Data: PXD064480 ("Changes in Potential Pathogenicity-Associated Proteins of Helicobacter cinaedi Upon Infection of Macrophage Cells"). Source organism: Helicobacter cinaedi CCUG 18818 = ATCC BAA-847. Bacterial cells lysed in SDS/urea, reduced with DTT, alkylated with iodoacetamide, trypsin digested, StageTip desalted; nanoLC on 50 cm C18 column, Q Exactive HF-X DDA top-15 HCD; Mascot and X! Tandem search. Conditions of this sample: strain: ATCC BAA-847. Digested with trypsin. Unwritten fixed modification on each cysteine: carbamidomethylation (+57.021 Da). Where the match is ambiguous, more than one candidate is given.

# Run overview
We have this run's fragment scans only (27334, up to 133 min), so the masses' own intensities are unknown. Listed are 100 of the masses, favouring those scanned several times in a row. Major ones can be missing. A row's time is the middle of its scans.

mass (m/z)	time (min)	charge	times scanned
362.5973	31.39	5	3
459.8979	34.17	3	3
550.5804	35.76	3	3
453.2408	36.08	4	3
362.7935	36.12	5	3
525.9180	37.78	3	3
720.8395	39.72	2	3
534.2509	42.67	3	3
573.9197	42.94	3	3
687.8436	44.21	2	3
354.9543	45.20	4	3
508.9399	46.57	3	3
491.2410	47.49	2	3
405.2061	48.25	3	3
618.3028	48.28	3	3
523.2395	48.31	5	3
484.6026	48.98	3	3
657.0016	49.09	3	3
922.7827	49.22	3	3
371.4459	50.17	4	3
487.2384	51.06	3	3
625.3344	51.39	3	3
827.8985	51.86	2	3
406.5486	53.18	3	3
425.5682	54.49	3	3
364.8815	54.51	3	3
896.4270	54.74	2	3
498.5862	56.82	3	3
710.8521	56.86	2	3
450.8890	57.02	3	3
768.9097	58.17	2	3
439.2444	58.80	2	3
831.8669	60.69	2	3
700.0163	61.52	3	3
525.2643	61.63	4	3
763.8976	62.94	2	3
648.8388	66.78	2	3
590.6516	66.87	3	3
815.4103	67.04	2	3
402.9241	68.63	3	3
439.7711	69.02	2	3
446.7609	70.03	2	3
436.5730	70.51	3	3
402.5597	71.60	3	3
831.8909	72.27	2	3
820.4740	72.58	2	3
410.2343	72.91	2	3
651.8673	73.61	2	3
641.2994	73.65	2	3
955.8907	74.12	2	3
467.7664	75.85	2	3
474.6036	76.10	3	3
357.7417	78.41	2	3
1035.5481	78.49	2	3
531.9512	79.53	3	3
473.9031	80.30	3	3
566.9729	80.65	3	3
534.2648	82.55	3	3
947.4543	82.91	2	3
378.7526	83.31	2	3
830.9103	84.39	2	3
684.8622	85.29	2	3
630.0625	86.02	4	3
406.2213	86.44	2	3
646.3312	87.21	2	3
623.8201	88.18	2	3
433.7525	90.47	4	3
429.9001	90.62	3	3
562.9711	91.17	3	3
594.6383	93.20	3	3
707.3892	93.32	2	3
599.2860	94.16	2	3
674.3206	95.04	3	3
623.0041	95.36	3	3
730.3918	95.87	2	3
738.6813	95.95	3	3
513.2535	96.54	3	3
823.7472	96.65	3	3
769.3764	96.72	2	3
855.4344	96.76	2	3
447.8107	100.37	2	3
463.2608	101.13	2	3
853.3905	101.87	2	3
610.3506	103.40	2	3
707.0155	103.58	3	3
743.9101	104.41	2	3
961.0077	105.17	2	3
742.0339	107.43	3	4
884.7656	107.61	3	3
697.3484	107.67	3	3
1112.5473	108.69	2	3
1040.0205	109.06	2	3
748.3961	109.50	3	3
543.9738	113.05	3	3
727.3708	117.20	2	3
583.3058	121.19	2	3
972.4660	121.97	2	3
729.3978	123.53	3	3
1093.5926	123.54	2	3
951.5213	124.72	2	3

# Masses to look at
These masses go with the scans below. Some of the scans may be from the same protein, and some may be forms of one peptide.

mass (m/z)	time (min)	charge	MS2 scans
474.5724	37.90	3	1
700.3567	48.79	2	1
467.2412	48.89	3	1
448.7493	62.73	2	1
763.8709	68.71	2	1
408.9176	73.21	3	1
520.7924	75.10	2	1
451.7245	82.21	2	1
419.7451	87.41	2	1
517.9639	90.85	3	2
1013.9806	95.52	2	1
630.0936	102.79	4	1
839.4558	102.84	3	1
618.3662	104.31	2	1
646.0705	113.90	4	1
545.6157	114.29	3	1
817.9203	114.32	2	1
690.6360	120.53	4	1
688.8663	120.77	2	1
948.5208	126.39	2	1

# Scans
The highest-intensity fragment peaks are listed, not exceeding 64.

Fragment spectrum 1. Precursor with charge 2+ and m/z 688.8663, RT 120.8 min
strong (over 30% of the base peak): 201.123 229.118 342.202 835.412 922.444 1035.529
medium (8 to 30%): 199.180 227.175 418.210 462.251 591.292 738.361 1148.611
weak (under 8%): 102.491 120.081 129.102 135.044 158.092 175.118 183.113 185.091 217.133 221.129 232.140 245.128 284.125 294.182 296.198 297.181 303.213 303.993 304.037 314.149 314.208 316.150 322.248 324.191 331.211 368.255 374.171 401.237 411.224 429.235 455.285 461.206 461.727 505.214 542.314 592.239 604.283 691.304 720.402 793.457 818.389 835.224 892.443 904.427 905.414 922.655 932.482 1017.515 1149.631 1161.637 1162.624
Call: DILLSPFEMVGR, probability 0.99
Source protein: YhdP central domain-containing protein (HCCG_00203, A0ABN0B863)
Peak labels: F immonium 120.081, y1-NH3 158.092, y1 175.118, int. SP 185.091, int. IL-CO 199.180, a2 201.123, int. PF-CO 217.133, int. IL 227.175, b2 229.118, y2 232.140, int. PF 245.128, a3 314.208, b3-H2O 324.191, y3 331.211, b3 342.202, int. PFE 374.171, y7²⁺ 418.210, b4 455.285, int. SPFE 461.206, y8²⁺ 461.727, y4 462.251, int. PFEM 505.214, b5 542.314, y5 591.292, int. PFEMV 604.283, y6 738.361, y7-NH3 818.389, y7 835.412, y8-H2O 904.427, y8-NH3 905.414, y8 922.444, y9-H2O 1017.515, y9 1035.529, y10 1148.611

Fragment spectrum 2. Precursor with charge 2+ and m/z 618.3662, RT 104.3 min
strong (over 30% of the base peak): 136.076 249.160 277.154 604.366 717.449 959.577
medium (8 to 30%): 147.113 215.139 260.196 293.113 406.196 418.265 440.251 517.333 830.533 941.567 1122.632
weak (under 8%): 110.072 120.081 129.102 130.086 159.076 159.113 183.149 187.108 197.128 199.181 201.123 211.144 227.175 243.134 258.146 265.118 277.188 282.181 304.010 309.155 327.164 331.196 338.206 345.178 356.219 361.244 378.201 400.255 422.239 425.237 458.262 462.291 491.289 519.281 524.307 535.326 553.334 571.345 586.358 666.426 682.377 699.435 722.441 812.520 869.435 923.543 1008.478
Call: LYEILSVGTIK, probability 0.99
Source protein: acylphosphatase (HCBAA847_0694, A0AAI8QGG3)
Peak labels: y1-H2O 129.102, y1-NH3 130.086, Y immonium 136.076, y1 147.113, int. GT 159.076, int. SV-CO 159.113, int. SV 187.108, int. TI-H2O 197.128, int. IL-CO 199.181, int. LS 201.123, int. TI 215.139, int. IL 227.175, int. EI 243.134, a2 249.160, int. VGT 258.146, y2 260.196, int. YE-CO 265.118, b2 277.154, int. YE 293.113, int. EIL-H2O 338.206, int. SVGT 345.178, int. EIL 356.219, y3 361.244, a3 378.201, y4-H2O 400.255, b3 406.196, y4 418.265, a4 491.289, y5 517.333, b4 519.281, y6-H2O 586.358, y6 604.366, y7-H2O 699.435, y7 717.449, y8-H2O 812.520, y8 830.533, y9-H2O 941.567, y9 959.577, y10 1122.632

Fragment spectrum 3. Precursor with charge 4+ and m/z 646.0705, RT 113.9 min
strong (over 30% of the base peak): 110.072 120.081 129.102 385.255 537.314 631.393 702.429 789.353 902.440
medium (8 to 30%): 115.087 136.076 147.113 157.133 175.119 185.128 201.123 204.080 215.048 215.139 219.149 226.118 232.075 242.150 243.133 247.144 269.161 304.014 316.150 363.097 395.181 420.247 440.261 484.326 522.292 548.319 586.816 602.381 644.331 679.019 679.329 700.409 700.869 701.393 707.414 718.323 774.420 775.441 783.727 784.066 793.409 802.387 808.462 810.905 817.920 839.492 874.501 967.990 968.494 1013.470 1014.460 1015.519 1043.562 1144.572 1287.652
Call: ACSDLVGDKSFIDEGFHAFVPLR isolated at M+1, probability 0.99
Source protein: M23/M37 family peptidase (HCBAA847_0072, A0AAI8QFW4)
Peak labels: H immonium 110.072, F immonium 120.081, y1 175.119, a2 204.080, int. FV-CO 219.149, b2 232.075, int. FV 247.144, int. SDL 316.150, int. CSD 363.097, y3 385.255, y7²⁺ 420.247, y4 484.326, y9²⁺ 522.292, y10²⁺ 586.816, y5 631.393, y11²⁺ 644.331, y12²⁺ 700.869, y6 702.429, y21³⁺ 783.727, y21³⁺ M+1 784.066, y14²⁺ 817.920, y7 839.492, y17²⁺ 967.990, y17²⁺ M+1 968.494, y11 1287.652

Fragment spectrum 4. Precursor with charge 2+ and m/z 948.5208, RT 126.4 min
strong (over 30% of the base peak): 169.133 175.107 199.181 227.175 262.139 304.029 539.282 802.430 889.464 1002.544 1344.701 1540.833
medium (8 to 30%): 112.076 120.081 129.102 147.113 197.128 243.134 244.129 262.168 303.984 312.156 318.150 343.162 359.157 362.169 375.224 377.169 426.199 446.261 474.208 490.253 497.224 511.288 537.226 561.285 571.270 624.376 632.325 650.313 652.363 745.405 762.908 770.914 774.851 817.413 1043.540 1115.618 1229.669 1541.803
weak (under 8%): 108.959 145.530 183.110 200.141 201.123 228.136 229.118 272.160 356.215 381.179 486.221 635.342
Call: ILEPVDNLLSGLADAIDK, probability 0.99
Source protein: YhdP central domain-containing protein (HCCG_00203, A0ABN0B863)
Peak labels: y1-H2O 129.102, y1 147.113, int. PV-CO 169.133, int. PV 197.128, a2 199.181, int. NL-CO 200.141, int. LS 201.123, b2 227.175, int. NL 228.136, int. ID 229.118, int. LE 243.134, y2-H2O 244.129, y2 262.139, int. PVD 312.156, int. DNL 343.162, b3 356.215, y3 375.224, int. PVDN 426.199, y4 446.261, int. PVDNL 539.282, y5 561.285, y6 632.325, int. PVDNLL 652.363, y7 745.405, y15²⁺ 770.914, y8 802.430, y9 889.464, y10 1002.544, y11 1115.618, y12 1229.669, y13 1344.701, y15 1540.833

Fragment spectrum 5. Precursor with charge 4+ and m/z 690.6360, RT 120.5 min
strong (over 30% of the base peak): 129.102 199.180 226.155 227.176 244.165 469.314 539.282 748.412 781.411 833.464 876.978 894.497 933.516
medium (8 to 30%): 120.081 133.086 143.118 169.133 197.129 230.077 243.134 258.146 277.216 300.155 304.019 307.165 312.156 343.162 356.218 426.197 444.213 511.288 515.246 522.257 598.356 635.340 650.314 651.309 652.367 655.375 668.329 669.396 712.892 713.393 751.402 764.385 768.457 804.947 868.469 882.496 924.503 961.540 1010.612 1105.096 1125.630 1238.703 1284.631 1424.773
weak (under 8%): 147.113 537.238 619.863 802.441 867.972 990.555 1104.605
Against scan 4, the neutral mass is about 863.49 Da heavier. Recurring here: scan 4's b2, b3 and y1. Moved by the same mass: that scan's y2 to 1125.630 (y10 here), y3 to 1238.703 (y11 here), y5 to 1424.773 (y13 here).
Call: ILEPVDNLLSGLADAIDKNVAEPKPK, probability 0.99
Source protein: YhdP central domain-containing protein (HCCG_00203, A0ABN0B863)
Peak labels: y1-H2O 129.102, y1 147.113, int. PV-CO 169.133, int. PV 197.129, a2 199.180, y2-H2O 226.155, b2 227.176, int. DN 230.077, int. LE 243.134, y2 244.165, int. LSG 258.146, int. LAD 300.155, int. PVD 312.156, int. DNL 343.162, b3 356.218, int. PVDN 426.197, y4 469.314, int. PVDNL 539.282, y5 598.356, y11²⁺ 619.863, y6-NH3 652.367, y12²⁺ 655.375, y6 669.396, y13²⁺ 712.892, y13²⁺ M+1 713.393, y14²⁺ 748.412, b7-NH3 764.385, y7 768.457, b7 781.411, y15²⁺ 804.947, y16²⁺ 833.464, y17-H2O²⁺ 867.972, y17-NH3²⁺ 868.469, y17²⁺ 876.978, y8 882.496, b8 894.497, y18-H2O²⁺ 924.503, y18²⁺ 933.516, b9-NH3 990.555, y9 1010.612, y21²⁺ 1104.605, y10 1125.630, y11 1238.703, y13 1424.773

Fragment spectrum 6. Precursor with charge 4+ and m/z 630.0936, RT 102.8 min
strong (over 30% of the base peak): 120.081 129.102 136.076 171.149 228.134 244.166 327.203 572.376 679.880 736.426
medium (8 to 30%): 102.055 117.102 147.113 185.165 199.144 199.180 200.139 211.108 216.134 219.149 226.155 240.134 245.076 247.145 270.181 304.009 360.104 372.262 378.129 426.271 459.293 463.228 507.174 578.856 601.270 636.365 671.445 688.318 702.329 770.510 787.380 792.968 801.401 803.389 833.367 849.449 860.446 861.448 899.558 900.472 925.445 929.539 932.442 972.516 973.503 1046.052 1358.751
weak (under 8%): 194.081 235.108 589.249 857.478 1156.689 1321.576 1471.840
Call: VQVVFDDEILSDEKEVVLSKPK isolated at M+1, probability 0.99
Source protein: M23/M37 family peptidase (HCBAA847_0072, A0AAI8QFW4)
Peak labels: E immonium 102.055, F immonium 120.081, y1-H2O 129.102, y1 147.113, int. VV-CO 171.149, int. VV 199.144, a2 200.139, b2-NH3 211.108, int. SK 216.134, int. VF-CO 219.149, y2-H2O 226.155, b2 228.134, y2 244.166, int. DE 245.076, int. VF 247.145, b3 327.203, int. DDE 360.104, y3 372.262, int. FDD 378.129, b4 426.271, y4 459.293, int. FDDE 507.174, y5 572.376, y10²⁺ 578.856, y11²⁺ 636.365, y6 671.445, y12²⁺ 679.880, y13²⁺ 736.426, y7 770.510, y14²⁺ 792.968, b7 803.389, y15²⁺ 857.478, y8 899.558, b8 932.442, y17²⁺ 972.516, y18²⁺ 1046.052, y10 1156.689, y12 1358.751, y13 1471.840

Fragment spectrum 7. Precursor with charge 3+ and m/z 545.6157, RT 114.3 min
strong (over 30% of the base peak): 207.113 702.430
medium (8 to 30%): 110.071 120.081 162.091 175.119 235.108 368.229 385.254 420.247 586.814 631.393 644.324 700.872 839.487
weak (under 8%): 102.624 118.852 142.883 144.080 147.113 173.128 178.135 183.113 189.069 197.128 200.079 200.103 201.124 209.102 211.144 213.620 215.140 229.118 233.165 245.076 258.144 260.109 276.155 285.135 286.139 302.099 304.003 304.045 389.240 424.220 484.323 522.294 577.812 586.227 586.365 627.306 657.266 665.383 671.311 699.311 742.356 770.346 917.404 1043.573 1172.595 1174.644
Call: SFIDEGFHAFVPLR, probability 0.99
Source protein: M23/M37 family peptidase (HCBAA847_0072, A0AAI8QFW4)
Peak labels: H immonium 110.071, F immonium 120.081, y1 175.119, int. VP 197.128, int. ID-CO 201.124, a2 207.113, int. HA 209.102, int. PL 211.144, int. ID 229.118, b2 235.108, int. DE 245.076, int. FH 285.135, int. DEG 302.099, y3-NH3 368.229, y3 385.254, y7²⁺ 420.247, y4 484.323, y9²⁺ 522.294, y10-H2O²⁺ 577.812, y10²⁺ 586.814, y5 631.393, y11²⁺ 644.324, y12²⁺ 700.872, y6 702.430, y7 839.487, y9 1043.573

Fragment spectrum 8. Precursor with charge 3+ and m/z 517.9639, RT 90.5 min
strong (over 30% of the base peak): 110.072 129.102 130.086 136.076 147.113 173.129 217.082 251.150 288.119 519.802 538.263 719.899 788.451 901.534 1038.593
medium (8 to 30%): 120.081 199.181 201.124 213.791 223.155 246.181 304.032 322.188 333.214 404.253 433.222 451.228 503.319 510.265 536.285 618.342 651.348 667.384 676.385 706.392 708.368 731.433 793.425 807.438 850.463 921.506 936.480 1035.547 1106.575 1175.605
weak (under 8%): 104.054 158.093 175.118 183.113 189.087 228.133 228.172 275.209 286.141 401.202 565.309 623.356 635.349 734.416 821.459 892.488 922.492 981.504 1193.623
Call: ISEAIHLGIDVASVK, probability 0.99
Source protein: M23/M37 family peptidase (HCBAA847_0072, A0AAI8QFW4)
Peak labels: H immonium 110.072, y1-H2O 129.102, y1-NH3 130.086, y1 147.113, a2 173.129, b2-H2O 183.113, int. SE-CO 189.087, b2 201.124, int. SE 217.082, int. IH-CO 223.155, y2-H2O 228.172, y2 246.181, int. IH 251.150, int. GID 286.141, int. SEA 288.119, int. AIH 322.188, y3 333.214, b4 401.202, y4 404.253, int. EAIH 451.228, y5 503.319, y10²⁺ 519.802, y6 618.342, a6 623.356, b6 651.348, y13-H2O²⁺ 667.384, y13²⁺ 676.385, y14²⁺ 719.899, y7 731.433, y8 788.451, b8 821.459, y9 901.534, y10 1038.593

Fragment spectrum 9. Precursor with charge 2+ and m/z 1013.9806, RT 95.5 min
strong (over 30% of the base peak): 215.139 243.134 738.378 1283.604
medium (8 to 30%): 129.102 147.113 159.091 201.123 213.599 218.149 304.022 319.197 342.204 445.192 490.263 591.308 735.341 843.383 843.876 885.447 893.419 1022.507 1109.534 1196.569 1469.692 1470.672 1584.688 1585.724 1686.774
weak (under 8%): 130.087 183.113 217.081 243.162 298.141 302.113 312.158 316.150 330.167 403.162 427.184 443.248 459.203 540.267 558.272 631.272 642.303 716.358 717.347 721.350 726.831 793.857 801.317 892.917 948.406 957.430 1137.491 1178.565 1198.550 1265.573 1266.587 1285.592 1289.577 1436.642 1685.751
Call: IEVTDWSSSHFFTGNTAK, probability 0.99
Source protein: M23/M37 family peptidase (HCBAA847_0072, A0AAI8QFW4)
Peak labels: y1-H2O 129.102, y1-NH3 130.087, y1 147.113, W immonium 159.091, y2-NH3 201.123, a2 215.139, int. TD 217.081, y2 218.149, b2 243.134, int. VTD-H2O 298.141, int. DW 302.113, int. EVT-H2O 312.158, int. VTD 316.150, y3 319.197, int. EVT 330.167, b3 342.204, int. TDW 403.162, b4 443.248, int. EVTD 445.192, y5 490.263, b5-H2O 540.267, b5 558.272, y6 591.308, y12²⁺ 642.303, y7-NH3 721.350, y13-NH3²⁺ 726.831, y13²⁺ 735.341, y7 738.378, y15²⁺ 843.383, y8 885.447, y16²⁺ 892.917, y16²⁺ M+1 893.419, y17²⁺ 957.430, y9 1022.507, y10 1109.534, y11-H2O 1178.565, y11 1196.569, y12-H2O 1265.573, y12-NH3 1266.587, y12 1283.604, b11 1289.577, b12 1436.642, y13 1469.692, y14 1584.688, y15 1685.751

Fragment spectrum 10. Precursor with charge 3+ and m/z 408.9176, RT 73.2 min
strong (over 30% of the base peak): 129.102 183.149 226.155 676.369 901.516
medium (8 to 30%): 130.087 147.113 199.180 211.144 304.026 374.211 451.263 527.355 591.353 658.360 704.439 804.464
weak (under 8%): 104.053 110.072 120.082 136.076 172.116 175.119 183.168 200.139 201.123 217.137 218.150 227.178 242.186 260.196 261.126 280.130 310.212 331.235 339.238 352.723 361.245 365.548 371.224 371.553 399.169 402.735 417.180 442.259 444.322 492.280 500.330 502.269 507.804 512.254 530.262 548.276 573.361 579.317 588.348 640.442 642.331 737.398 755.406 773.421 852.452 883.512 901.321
Call: IPLPKPSMTLK, probability 0.99
Source protein: M23/M37 family peptidase (HCBAA847_0072, A0AAI8QFW4)
Peak labels: M immonium 104.053, y1-H2O 129.102, y1-NH3 130.087, y1 147.113, a2 183.149, b2 211.144, int. PK 226.155, y2-H2O 242.186, y2 260.196, int. LPK 339.238, y3 361.245, y10³⁺ 371.224, y7²⁺ 402.735, int. PSMT 417.180, y8-H2O²⁺ 442.259, y8²⁺ 451.263, y4 492.280, y9²⁺ 507.804, int. PSMTL 530.262, y5 579.317, int. PKPSMT 642.331, y6-H2O 658.360, y6 676.369, y7 804.464, y8-H2O 883.512, y8 901.516
Probable co-eluting peptide: LIM[+15.9949]LLAK, 2+, precursor 409.26. Ions: y2 218.150, b2 227.178, y3 331.235, b3 374.211, y5 591.353, y6 704.439

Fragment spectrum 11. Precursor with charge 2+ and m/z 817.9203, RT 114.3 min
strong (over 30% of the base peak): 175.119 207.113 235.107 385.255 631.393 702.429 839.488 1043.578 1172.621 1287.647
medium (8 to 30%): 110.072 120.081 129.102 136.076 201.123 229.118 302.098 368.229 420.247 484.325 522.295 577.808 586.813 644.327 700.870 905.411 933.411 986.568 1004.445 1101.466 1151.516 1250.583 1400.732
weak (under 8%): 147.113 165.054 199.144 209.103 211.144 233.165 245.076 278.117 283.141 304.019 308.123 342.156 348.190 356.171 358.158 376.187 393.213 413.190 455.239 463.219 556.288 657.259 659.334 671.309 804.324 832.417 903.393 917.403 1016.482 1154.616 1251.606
Same neutral mass as scan 7, at another charge and at about the same time. The peaks in common include that scan's y6, y7, y7²⁺, y9, y9²⁺, y10²⁺, y11²⁺ and y12²⁺.
Call: SFIDEGFHAFVPLR, probability 0.99
Source protein: M23/M37 family peptidase (HCBAA847_0072, A0AAI8QFW4)
Peak labels: H immonium 110.072, F immonium 120.081, y1 175.119, int. ID-CO 201.123, a2 207.113, int. HA 209.103, int. PL 211.144, int. ID 229.118, b2 235.107, int. DE 245.076, int. DEG 302.098, int. GFH 342.156, b3 348.190, int. FHA 356.171, int. IDE 358.158, y3-NH3 368.229, int. FID 376.187, y3 385.255, int. GFHA 413.190, y7²⁺ 420.247, int. HAFV 455.239, b4 463.219, y4 484.325, y9²⁺ 522.295, y10-H2O²⁺ 577.808, y10²⁺ 586.813, y5 631.393, y11²⁺ 644.327, y12²⁺ 700.870, y6 702.429, y7 839.488, a8 905.411, b8 933.411, b9 1004.445, y9 1043.578, b10 1151.516, y10-H2O 1154.616, y10 1172.621, b11 1250.583, y11 1287.647, y12 1400.732

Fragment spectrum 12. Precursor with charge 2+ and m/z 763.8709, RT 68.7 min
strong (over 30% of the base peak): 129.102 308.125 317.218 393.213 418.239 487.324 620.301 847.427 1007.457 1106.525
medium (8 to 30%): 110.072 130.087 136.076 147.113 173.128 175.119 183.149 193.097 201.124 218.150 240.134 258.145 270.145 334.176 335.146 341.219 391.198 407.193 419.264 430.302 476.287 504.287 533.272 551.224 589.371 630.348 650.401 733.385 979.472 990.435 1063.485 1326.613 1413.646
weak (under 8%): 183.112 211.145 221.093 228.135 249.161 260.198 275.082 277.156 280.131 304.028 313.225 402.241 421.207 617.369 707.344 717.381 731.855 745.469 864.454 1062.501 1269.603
Call: ISGYVCNLSDGSVR, probability 0.99
Source protein: acylphosphatase (HCBAA847_0694, A0AAI8QGG3)
Peak labels: Y immonium 136.076, a2 173.128, y1 175.119, b2-H2O 183.112, int. GY-CO 193.097, b2 201.124, int. GY 221.093, int. NL 228.135, b3-H2O 240.134, b3 258.145, int. CN 275.082, int. SGY 308.125, a4 393.213, int. SGYV 407.193, y4 418.239, b4 421.207, y5 533.272, y6 620.301, y7 733.385, y8 847.427, y9-NH3 990.435, y9 1007.457, y10 1106.525, y12 1326.613, y13 1413.646

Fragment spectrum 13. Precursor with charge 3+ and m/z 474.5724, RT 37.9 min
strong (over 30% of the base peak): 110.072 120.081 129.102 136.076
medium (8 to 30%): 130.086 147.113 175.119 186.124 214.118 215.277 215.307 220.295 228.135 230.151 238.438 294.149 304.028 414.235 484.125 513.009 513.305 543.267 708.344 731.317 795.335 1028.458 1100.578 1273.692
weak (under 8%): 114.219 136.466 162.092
Call: AKVDVINEEEM[+15.9949]K isolated at M+1, probability 0.90
Source protein: acylphosphatase (HCBAA847_0694, A0AAI8QGG3)
Peak labels: y1-H2O 129.102, y1-NH3 130.086, y1 147.113, y2-CH4SO 230.151, y2 294.149, b4 414.235, b5 513.305, y6-CH4SO 731.317

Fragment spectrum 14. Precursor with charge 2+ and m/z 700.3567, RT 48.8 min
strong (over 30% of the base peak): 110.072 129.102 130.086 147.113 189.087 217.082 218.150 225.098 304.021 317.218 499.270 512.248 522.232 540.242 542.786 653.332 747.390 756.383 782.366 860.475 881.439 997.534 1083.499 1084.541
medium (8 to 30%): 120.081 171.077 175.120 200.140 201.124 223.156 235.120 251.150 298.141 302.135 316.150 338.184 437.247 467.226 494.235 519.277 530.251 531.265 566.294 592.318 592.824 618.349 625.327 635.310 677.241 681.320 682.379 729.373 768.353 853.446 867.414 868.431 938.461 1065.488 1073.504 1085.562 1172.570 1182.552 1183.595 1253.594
Call: SEVSHIEVSDVAK, probability 0.99
Source protein: acylphosphatase (HCBAA847_0694, A0AAI8QGG3)
Peak labels: H immonium 110.072, y1-H2O 129.102, y1-NH3 130.086, y1 147.113, a2 189.087, y2-H2O 200.140, y2-NH3 201.124, b2 217.082, y2 218.150, int. HI-CO 223.156, int. SH 225.098, int. HI 251.150, b3-H2O 298.141, int. VSD 302.135, b3 316.150, y3 317.218, int. SHI 338.184, int. SHIE 467.226, y9²⁺ 499.270, a5 512.248, y5 519.277, b5-H2O 522.232, b5 540.242, y10²⁺ 542.786, y11²⁺ 592.318, y11²⁺ M+1 592.824, y6 618.349, a6 625.327, b6-H2O 635.310, b6 653.332, y7-H2O 729.373, y7 747.390, b7 782.366, a8 853.446, y8 860.475, b8 881.439, y9 997.534, b10-H2O 1065.488, b10 1083.499, b11 1182.552, b12 1253.594

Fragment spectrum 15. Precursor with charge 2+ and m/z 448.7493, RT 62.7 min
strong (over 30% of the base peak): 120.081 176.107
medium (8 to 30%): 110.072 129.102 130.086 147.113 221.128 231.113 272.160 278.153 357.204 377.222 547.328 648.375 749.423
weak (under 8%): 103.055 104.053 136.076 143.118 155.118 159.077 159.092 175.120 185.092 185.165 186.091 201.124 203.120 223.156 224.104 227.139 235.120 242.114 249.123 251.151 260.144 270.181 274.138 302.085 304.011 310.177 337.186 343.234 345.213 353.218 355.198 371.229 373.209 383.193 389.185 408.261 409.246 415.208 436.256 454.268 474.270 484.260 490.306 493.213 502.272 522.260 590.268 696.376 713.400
Call: FTTGIVMK, probability 0.99
Source protein: YhdP central domain-containing protein (HCCG_00203, A0ABN0B863)
Peak labels: M immonium 104.053, F immonium 120.081, y1-H2O 129.102, y1-NH3 130.086, y1 147.113, int. TG 159.077, a2 221.128, b2-H2O 231.113, b2 249.123, y2-H2O 260.144, int. GIV 270.181, int. TGI 272.160, y2 278.153, int. TGIV 371.229, int. TTGI 373.209, y3 377.222, b4-H2O 389.185, y4 490.306, b5-H2O 502.272, y5 547.328, y6 648.375, y7 749.423

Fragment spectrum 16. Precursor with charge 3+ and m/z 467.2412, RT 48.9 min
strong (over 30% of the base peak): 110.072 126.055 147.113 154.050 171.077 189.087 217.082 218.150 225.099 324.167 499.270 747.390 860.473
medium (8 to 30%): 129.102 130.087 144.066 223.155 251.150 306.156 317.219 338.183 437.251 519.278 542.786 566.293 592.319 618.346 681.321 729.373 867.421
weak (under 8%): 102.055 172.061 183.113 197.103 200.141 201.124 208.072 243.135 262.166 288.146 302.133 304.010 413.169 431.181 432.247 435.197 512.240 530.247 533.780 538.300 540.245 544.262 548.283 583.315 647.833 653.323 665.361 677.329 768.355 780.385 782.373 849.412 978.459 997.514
Same neutral mass as scan 14, at another charge and at about the same time. Shared peaks include that scan's y3, y5, y6, y7, y8, y9²⁺, y10²⁺ and y11²⁺.
Call: SEVSHIEVSDVAK, probability 0.99
Source protein: acylphosphatase (HCBAA847_0694, A0AAI8QGG3)
Peak labels: E immonium 102.055, H immonium 110.072, y1-H2O 129.102, y1-NH3 130.087, y1 147.113, a2 189.087, int. SH-CO 197.103, y2-H2O 200.141, y2-NH3 201.124, b2 217.082, y2 218.150, int. HI-CO 223.155, int. SH 225.099, int. IE 243.135, int. HI 251.150, int. VSD 302.133, int. VSH-H2O 306.156, y3 317.219, int. VSH 324.167, int. SHI 338.183, int. EVSD 431.181, y4 432.247, int. VSHI 437.251, y9²⁺ 499.270, y5 519.278, y10-H2O²⁺ 533.780, b5 540.245, y10²⁺ 542.786, y11-H2O²⁺ 583.315, y11²⁺ 592.319, y6 618.346, y12-H2O²⁺ 647.833, b6 653.323, y7-H2O 729.373, y7 747.390, b7 782.373, y8 860.473

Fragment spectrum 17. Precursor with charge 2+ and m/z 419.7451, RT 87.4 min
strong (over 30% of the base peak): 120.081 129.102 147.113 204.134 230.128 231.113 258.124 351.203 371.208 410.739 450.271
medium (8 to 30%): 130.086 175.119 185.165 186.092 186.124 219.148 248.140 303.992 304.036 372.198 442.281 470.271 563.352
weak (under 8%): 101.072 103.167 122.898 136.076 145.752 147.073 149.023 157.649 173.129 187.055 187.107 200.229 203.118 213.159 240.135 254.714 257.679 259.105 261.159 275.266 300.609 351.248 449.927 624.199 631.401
Call: QFLVFGK, probability 0.99
Source protein: acylphosphatase (HCBAA847_0694, A0AAI8QGG3)
Peak labels: a1 101.072, F immonium 120.081, y1-H2O 129.102, y1-NH3 130.086, y1 147.113, int. LV-CO 185.165, y2-H2O 186.124, y2-NH3 187.107, y2 204.134, int. LV 213.159, a2 248.140, b2-H2O 258.124, b2-NH3 259.105, int. FL 261.159, y3 351.203, b3-H2O 371.208, precursor-H2O²⁺ 410.739, y4 450.271, b4-H2O 470.271, y5 563.352

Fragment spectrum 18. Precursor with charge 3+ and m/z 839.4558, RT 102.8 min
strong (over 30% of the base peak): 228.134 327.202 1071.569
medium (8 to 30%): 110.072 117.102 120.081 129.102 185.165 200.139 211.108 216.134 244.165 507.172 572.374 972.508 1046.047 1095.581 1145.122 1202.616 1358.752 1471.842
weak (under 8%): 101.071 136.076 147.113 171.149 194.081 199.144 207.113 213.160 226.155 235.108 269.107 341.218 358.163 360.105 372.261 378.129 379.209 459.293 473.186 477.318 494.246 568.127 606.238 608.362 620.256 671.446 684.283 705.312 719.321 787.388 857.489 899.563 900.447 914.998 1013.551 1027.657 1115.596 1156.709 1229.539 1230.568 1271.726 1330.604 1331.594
Call: VQVVFDDEILSDEKEVVLSKPK, probability 0.99
Source protein: M23/M37 family peptidase (HCBAA847_0072, A0AAI8QFW4)
Peak labels: Q immonium 101.071, F immonium 120.081, y1-H2O 129.102, y1 147.113, int. VV-CO 171.149, int. VL-CO 185.165, int. VV 199.144, a2 200.139, b2-NH3 211.108, int. VL 213.160, int. SK 216.134, y2-H2O 226.155, b2 228.134, y2 244.165, b3 327.202, int. DEI 358.163, int. DDE 360.105, y3 372.261, int. FDD 378.129, y4 459.293, int. DDEI 473.186, int. FDDE 507.172, y5 572.374, y6 671.446, y15²⁺ 857.489, y8 899.563, y16²⁺ 914.998, y17²⁺ 972.508, y9 1027.657, y18²⁺ 1046.047, y19²⁺ 1095.581, y20²⁺ 1145.122, y11 1271.726, y12 1358.752, y13 1471.842

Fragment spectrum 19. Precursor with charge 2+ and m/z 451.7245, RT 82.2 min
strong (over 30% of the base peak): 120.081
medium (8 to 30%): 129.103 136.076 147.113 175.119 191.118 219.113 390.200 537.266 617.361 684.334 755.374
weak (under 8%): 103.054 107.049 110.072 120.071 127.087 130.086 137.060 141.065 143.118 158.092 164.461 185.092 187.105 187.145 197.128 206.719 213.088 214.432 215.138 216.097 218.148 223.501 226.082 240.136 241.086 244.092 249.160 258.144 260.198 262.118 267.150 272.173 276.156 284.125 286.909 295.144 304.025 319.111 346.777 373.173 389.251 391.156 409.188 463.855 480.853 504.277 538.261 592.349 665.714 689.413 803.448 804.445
Call: FAFFNEK, probability 0.99
Source protein: M23/M37 family peptidase (HCBAA847_0072, A0AAI8QFW4)
Peak labels: F immonium 120.081, y1-H2O 129.103, y1-NH3 130.086, y1 147.113, a2 191.118, int. NE-CO 216.097, b2 219.113, int. NE-H2O 226.082, int. NE 244.092, y2-H2O 258.144, int. FN 262.118, int. FF-CO 267.150, y2 276.156, int. FF 295.144, y3-NH3 373.173, y3 390.200, int. FFN 409.188, y4 537.266, y5 684.334, y6 755.374

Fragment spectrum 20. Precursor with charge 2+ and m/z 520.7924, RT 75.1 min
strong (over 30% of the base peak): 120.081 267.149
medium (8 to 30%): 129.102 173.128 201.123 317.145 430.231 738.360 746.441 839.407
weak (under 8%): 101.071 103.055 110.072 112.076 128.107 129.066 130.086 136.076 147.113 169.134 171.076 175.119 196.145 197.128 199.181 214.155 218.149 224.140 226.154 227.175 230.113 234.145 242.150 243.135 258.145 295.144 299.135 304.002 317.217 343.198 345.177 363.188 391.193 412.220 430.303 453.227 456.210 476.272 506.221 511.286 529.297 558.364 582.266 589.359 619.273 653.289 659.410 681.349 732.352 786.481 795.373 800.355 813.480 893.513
Call: FFSTQLVAK, probability 0.99
Source protein: M23/M37 family peptidase (HCBAA847_0072, A0AAI8QFW4)
Peak labels: Q immonium 101.071, F immonium 120.081, y1-H2O 129.102, y1-NH3 130.086, y1 147.113, y2-NH3 201.123, y2 218.149, int. TQ 230.113, a2 267.149, b2 295.144, int. STQ-H2O 299.135, int. STQ 317.145, y3 317.217, int. TQL 343.198, int. STQL 430.231, y4 430.303, y5 558.364, y6 659.410, y7 746.441, y8 893.513
Probable co-eluting peptide: QLFFDSER, 2+, precursor 521.25. Ions: y1 175.119, b2 242.150, y3 391.193, y4 506.221, y5 653.289, y6 800.355

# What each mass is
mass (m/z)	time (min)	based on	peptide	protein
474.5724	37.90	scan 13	AKVDVINEEEM[+15.9949]K isolated at M+1	acylphosphatase (A0AAI8QGG3)
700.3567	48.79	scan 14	SEVSHIEVSDVAK	acylphosphatase (A0AAI8QGG3)
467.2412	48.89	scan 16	SEVSHIEVSDVAK	acylphosphatase (A0AAI8QGG3)
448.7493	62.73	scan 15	FTTGIVMK	YhdP central domain-containing protein (A0ABN0B863)
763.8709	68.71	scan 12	ISGYVCNLSDGSVR	acylphosphatase (A0AAI8QGG3)
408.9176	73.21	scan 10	IPLPKPSMTLK	M23/M37 family peptidase (A0AAI8QFW4)
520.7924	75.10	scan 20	FFSTQLVAK	M23/M37 family peptidase (A0AAI8QFW4)
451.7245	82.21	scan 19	FAFFNEK	M23/M37 family peptidase (A0AAI8QFW4)
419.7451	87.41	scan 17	QFLVFGK	acylphosphatase (A0AAI8QGG3)
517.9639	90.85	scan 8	ISEAIHLGIDVASVK	M23/M37 family peptidase (A0AAI8QFW4)
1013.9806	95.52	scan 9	IEVTDWSSSHFFTGNTAK	M23/M37 family peptidase (A0AAI8QFW4)
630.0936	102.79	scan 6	VQVVFDDEILSDEKEVVLSKPK isolated at M+1	M23/M37 family peptidase (A0AAI8QFW4)
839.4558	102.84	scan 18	VQVVFDDEILSDEKEVVLSKPK	M23/M37 family peptidase (A0AAI8QFW4)
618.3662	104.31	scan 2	LYEILSVGTIK	acylphosphatase (A0AAI8QGG3)
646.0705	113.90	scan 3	ACSDLVGDKSFIDEGFHAFVPLR isolated at M+1	M23/M37 family peptidase (A0AAI8QFW4)
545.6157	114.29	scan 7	SFIDEGFHAFVPLR	M23/M37 family peptidase (A0AAI8QFW4)
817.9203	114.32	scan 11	SFIDEGFHAFVPLR	M23/M37 family peptidase (A0AAI8QFW4)
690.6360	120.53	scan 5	ILEPVDNLLSGLADAIDKNVAEPKPK	YhdP central domain-containing protein (A0ABN0B863)
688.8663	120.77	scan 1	DILLSPFEMVGR	YhdP central domain-containing protein (A0ABN0B863)
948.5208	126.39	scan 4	ILEPVDNLLSGLADAIDK	YhdP central domain-containing protein (A0ABN0B863)

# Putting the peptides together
- Scans 1, 4, 5 and 15: 4 peptides of YhdP central domain-containing protein (HCCG_00203, A0ABN0B863). These scans cover residues 931-938 and 953-990 of its 1063 residues.
- Scans 2, 12, 13, 14, 16 and 17: 5 peptides of acylphosphatase (HCBAA847_0694, A0AAI8QGG3). These scans cover residues 6-12, 24-49 and 62-85 of its 95 residues.
- Scans 3, 6, 7, 8, 9, 10, 11, 18, 19 and 20: 8 peptides of M23/M37 family peptidase (HCBAA847_0072, A0AAI8QFW4). These scans cover residues 66-87, 91-101, 110-127, 202-210, 269-275, 287-309 and 330-344 of its 458 residues.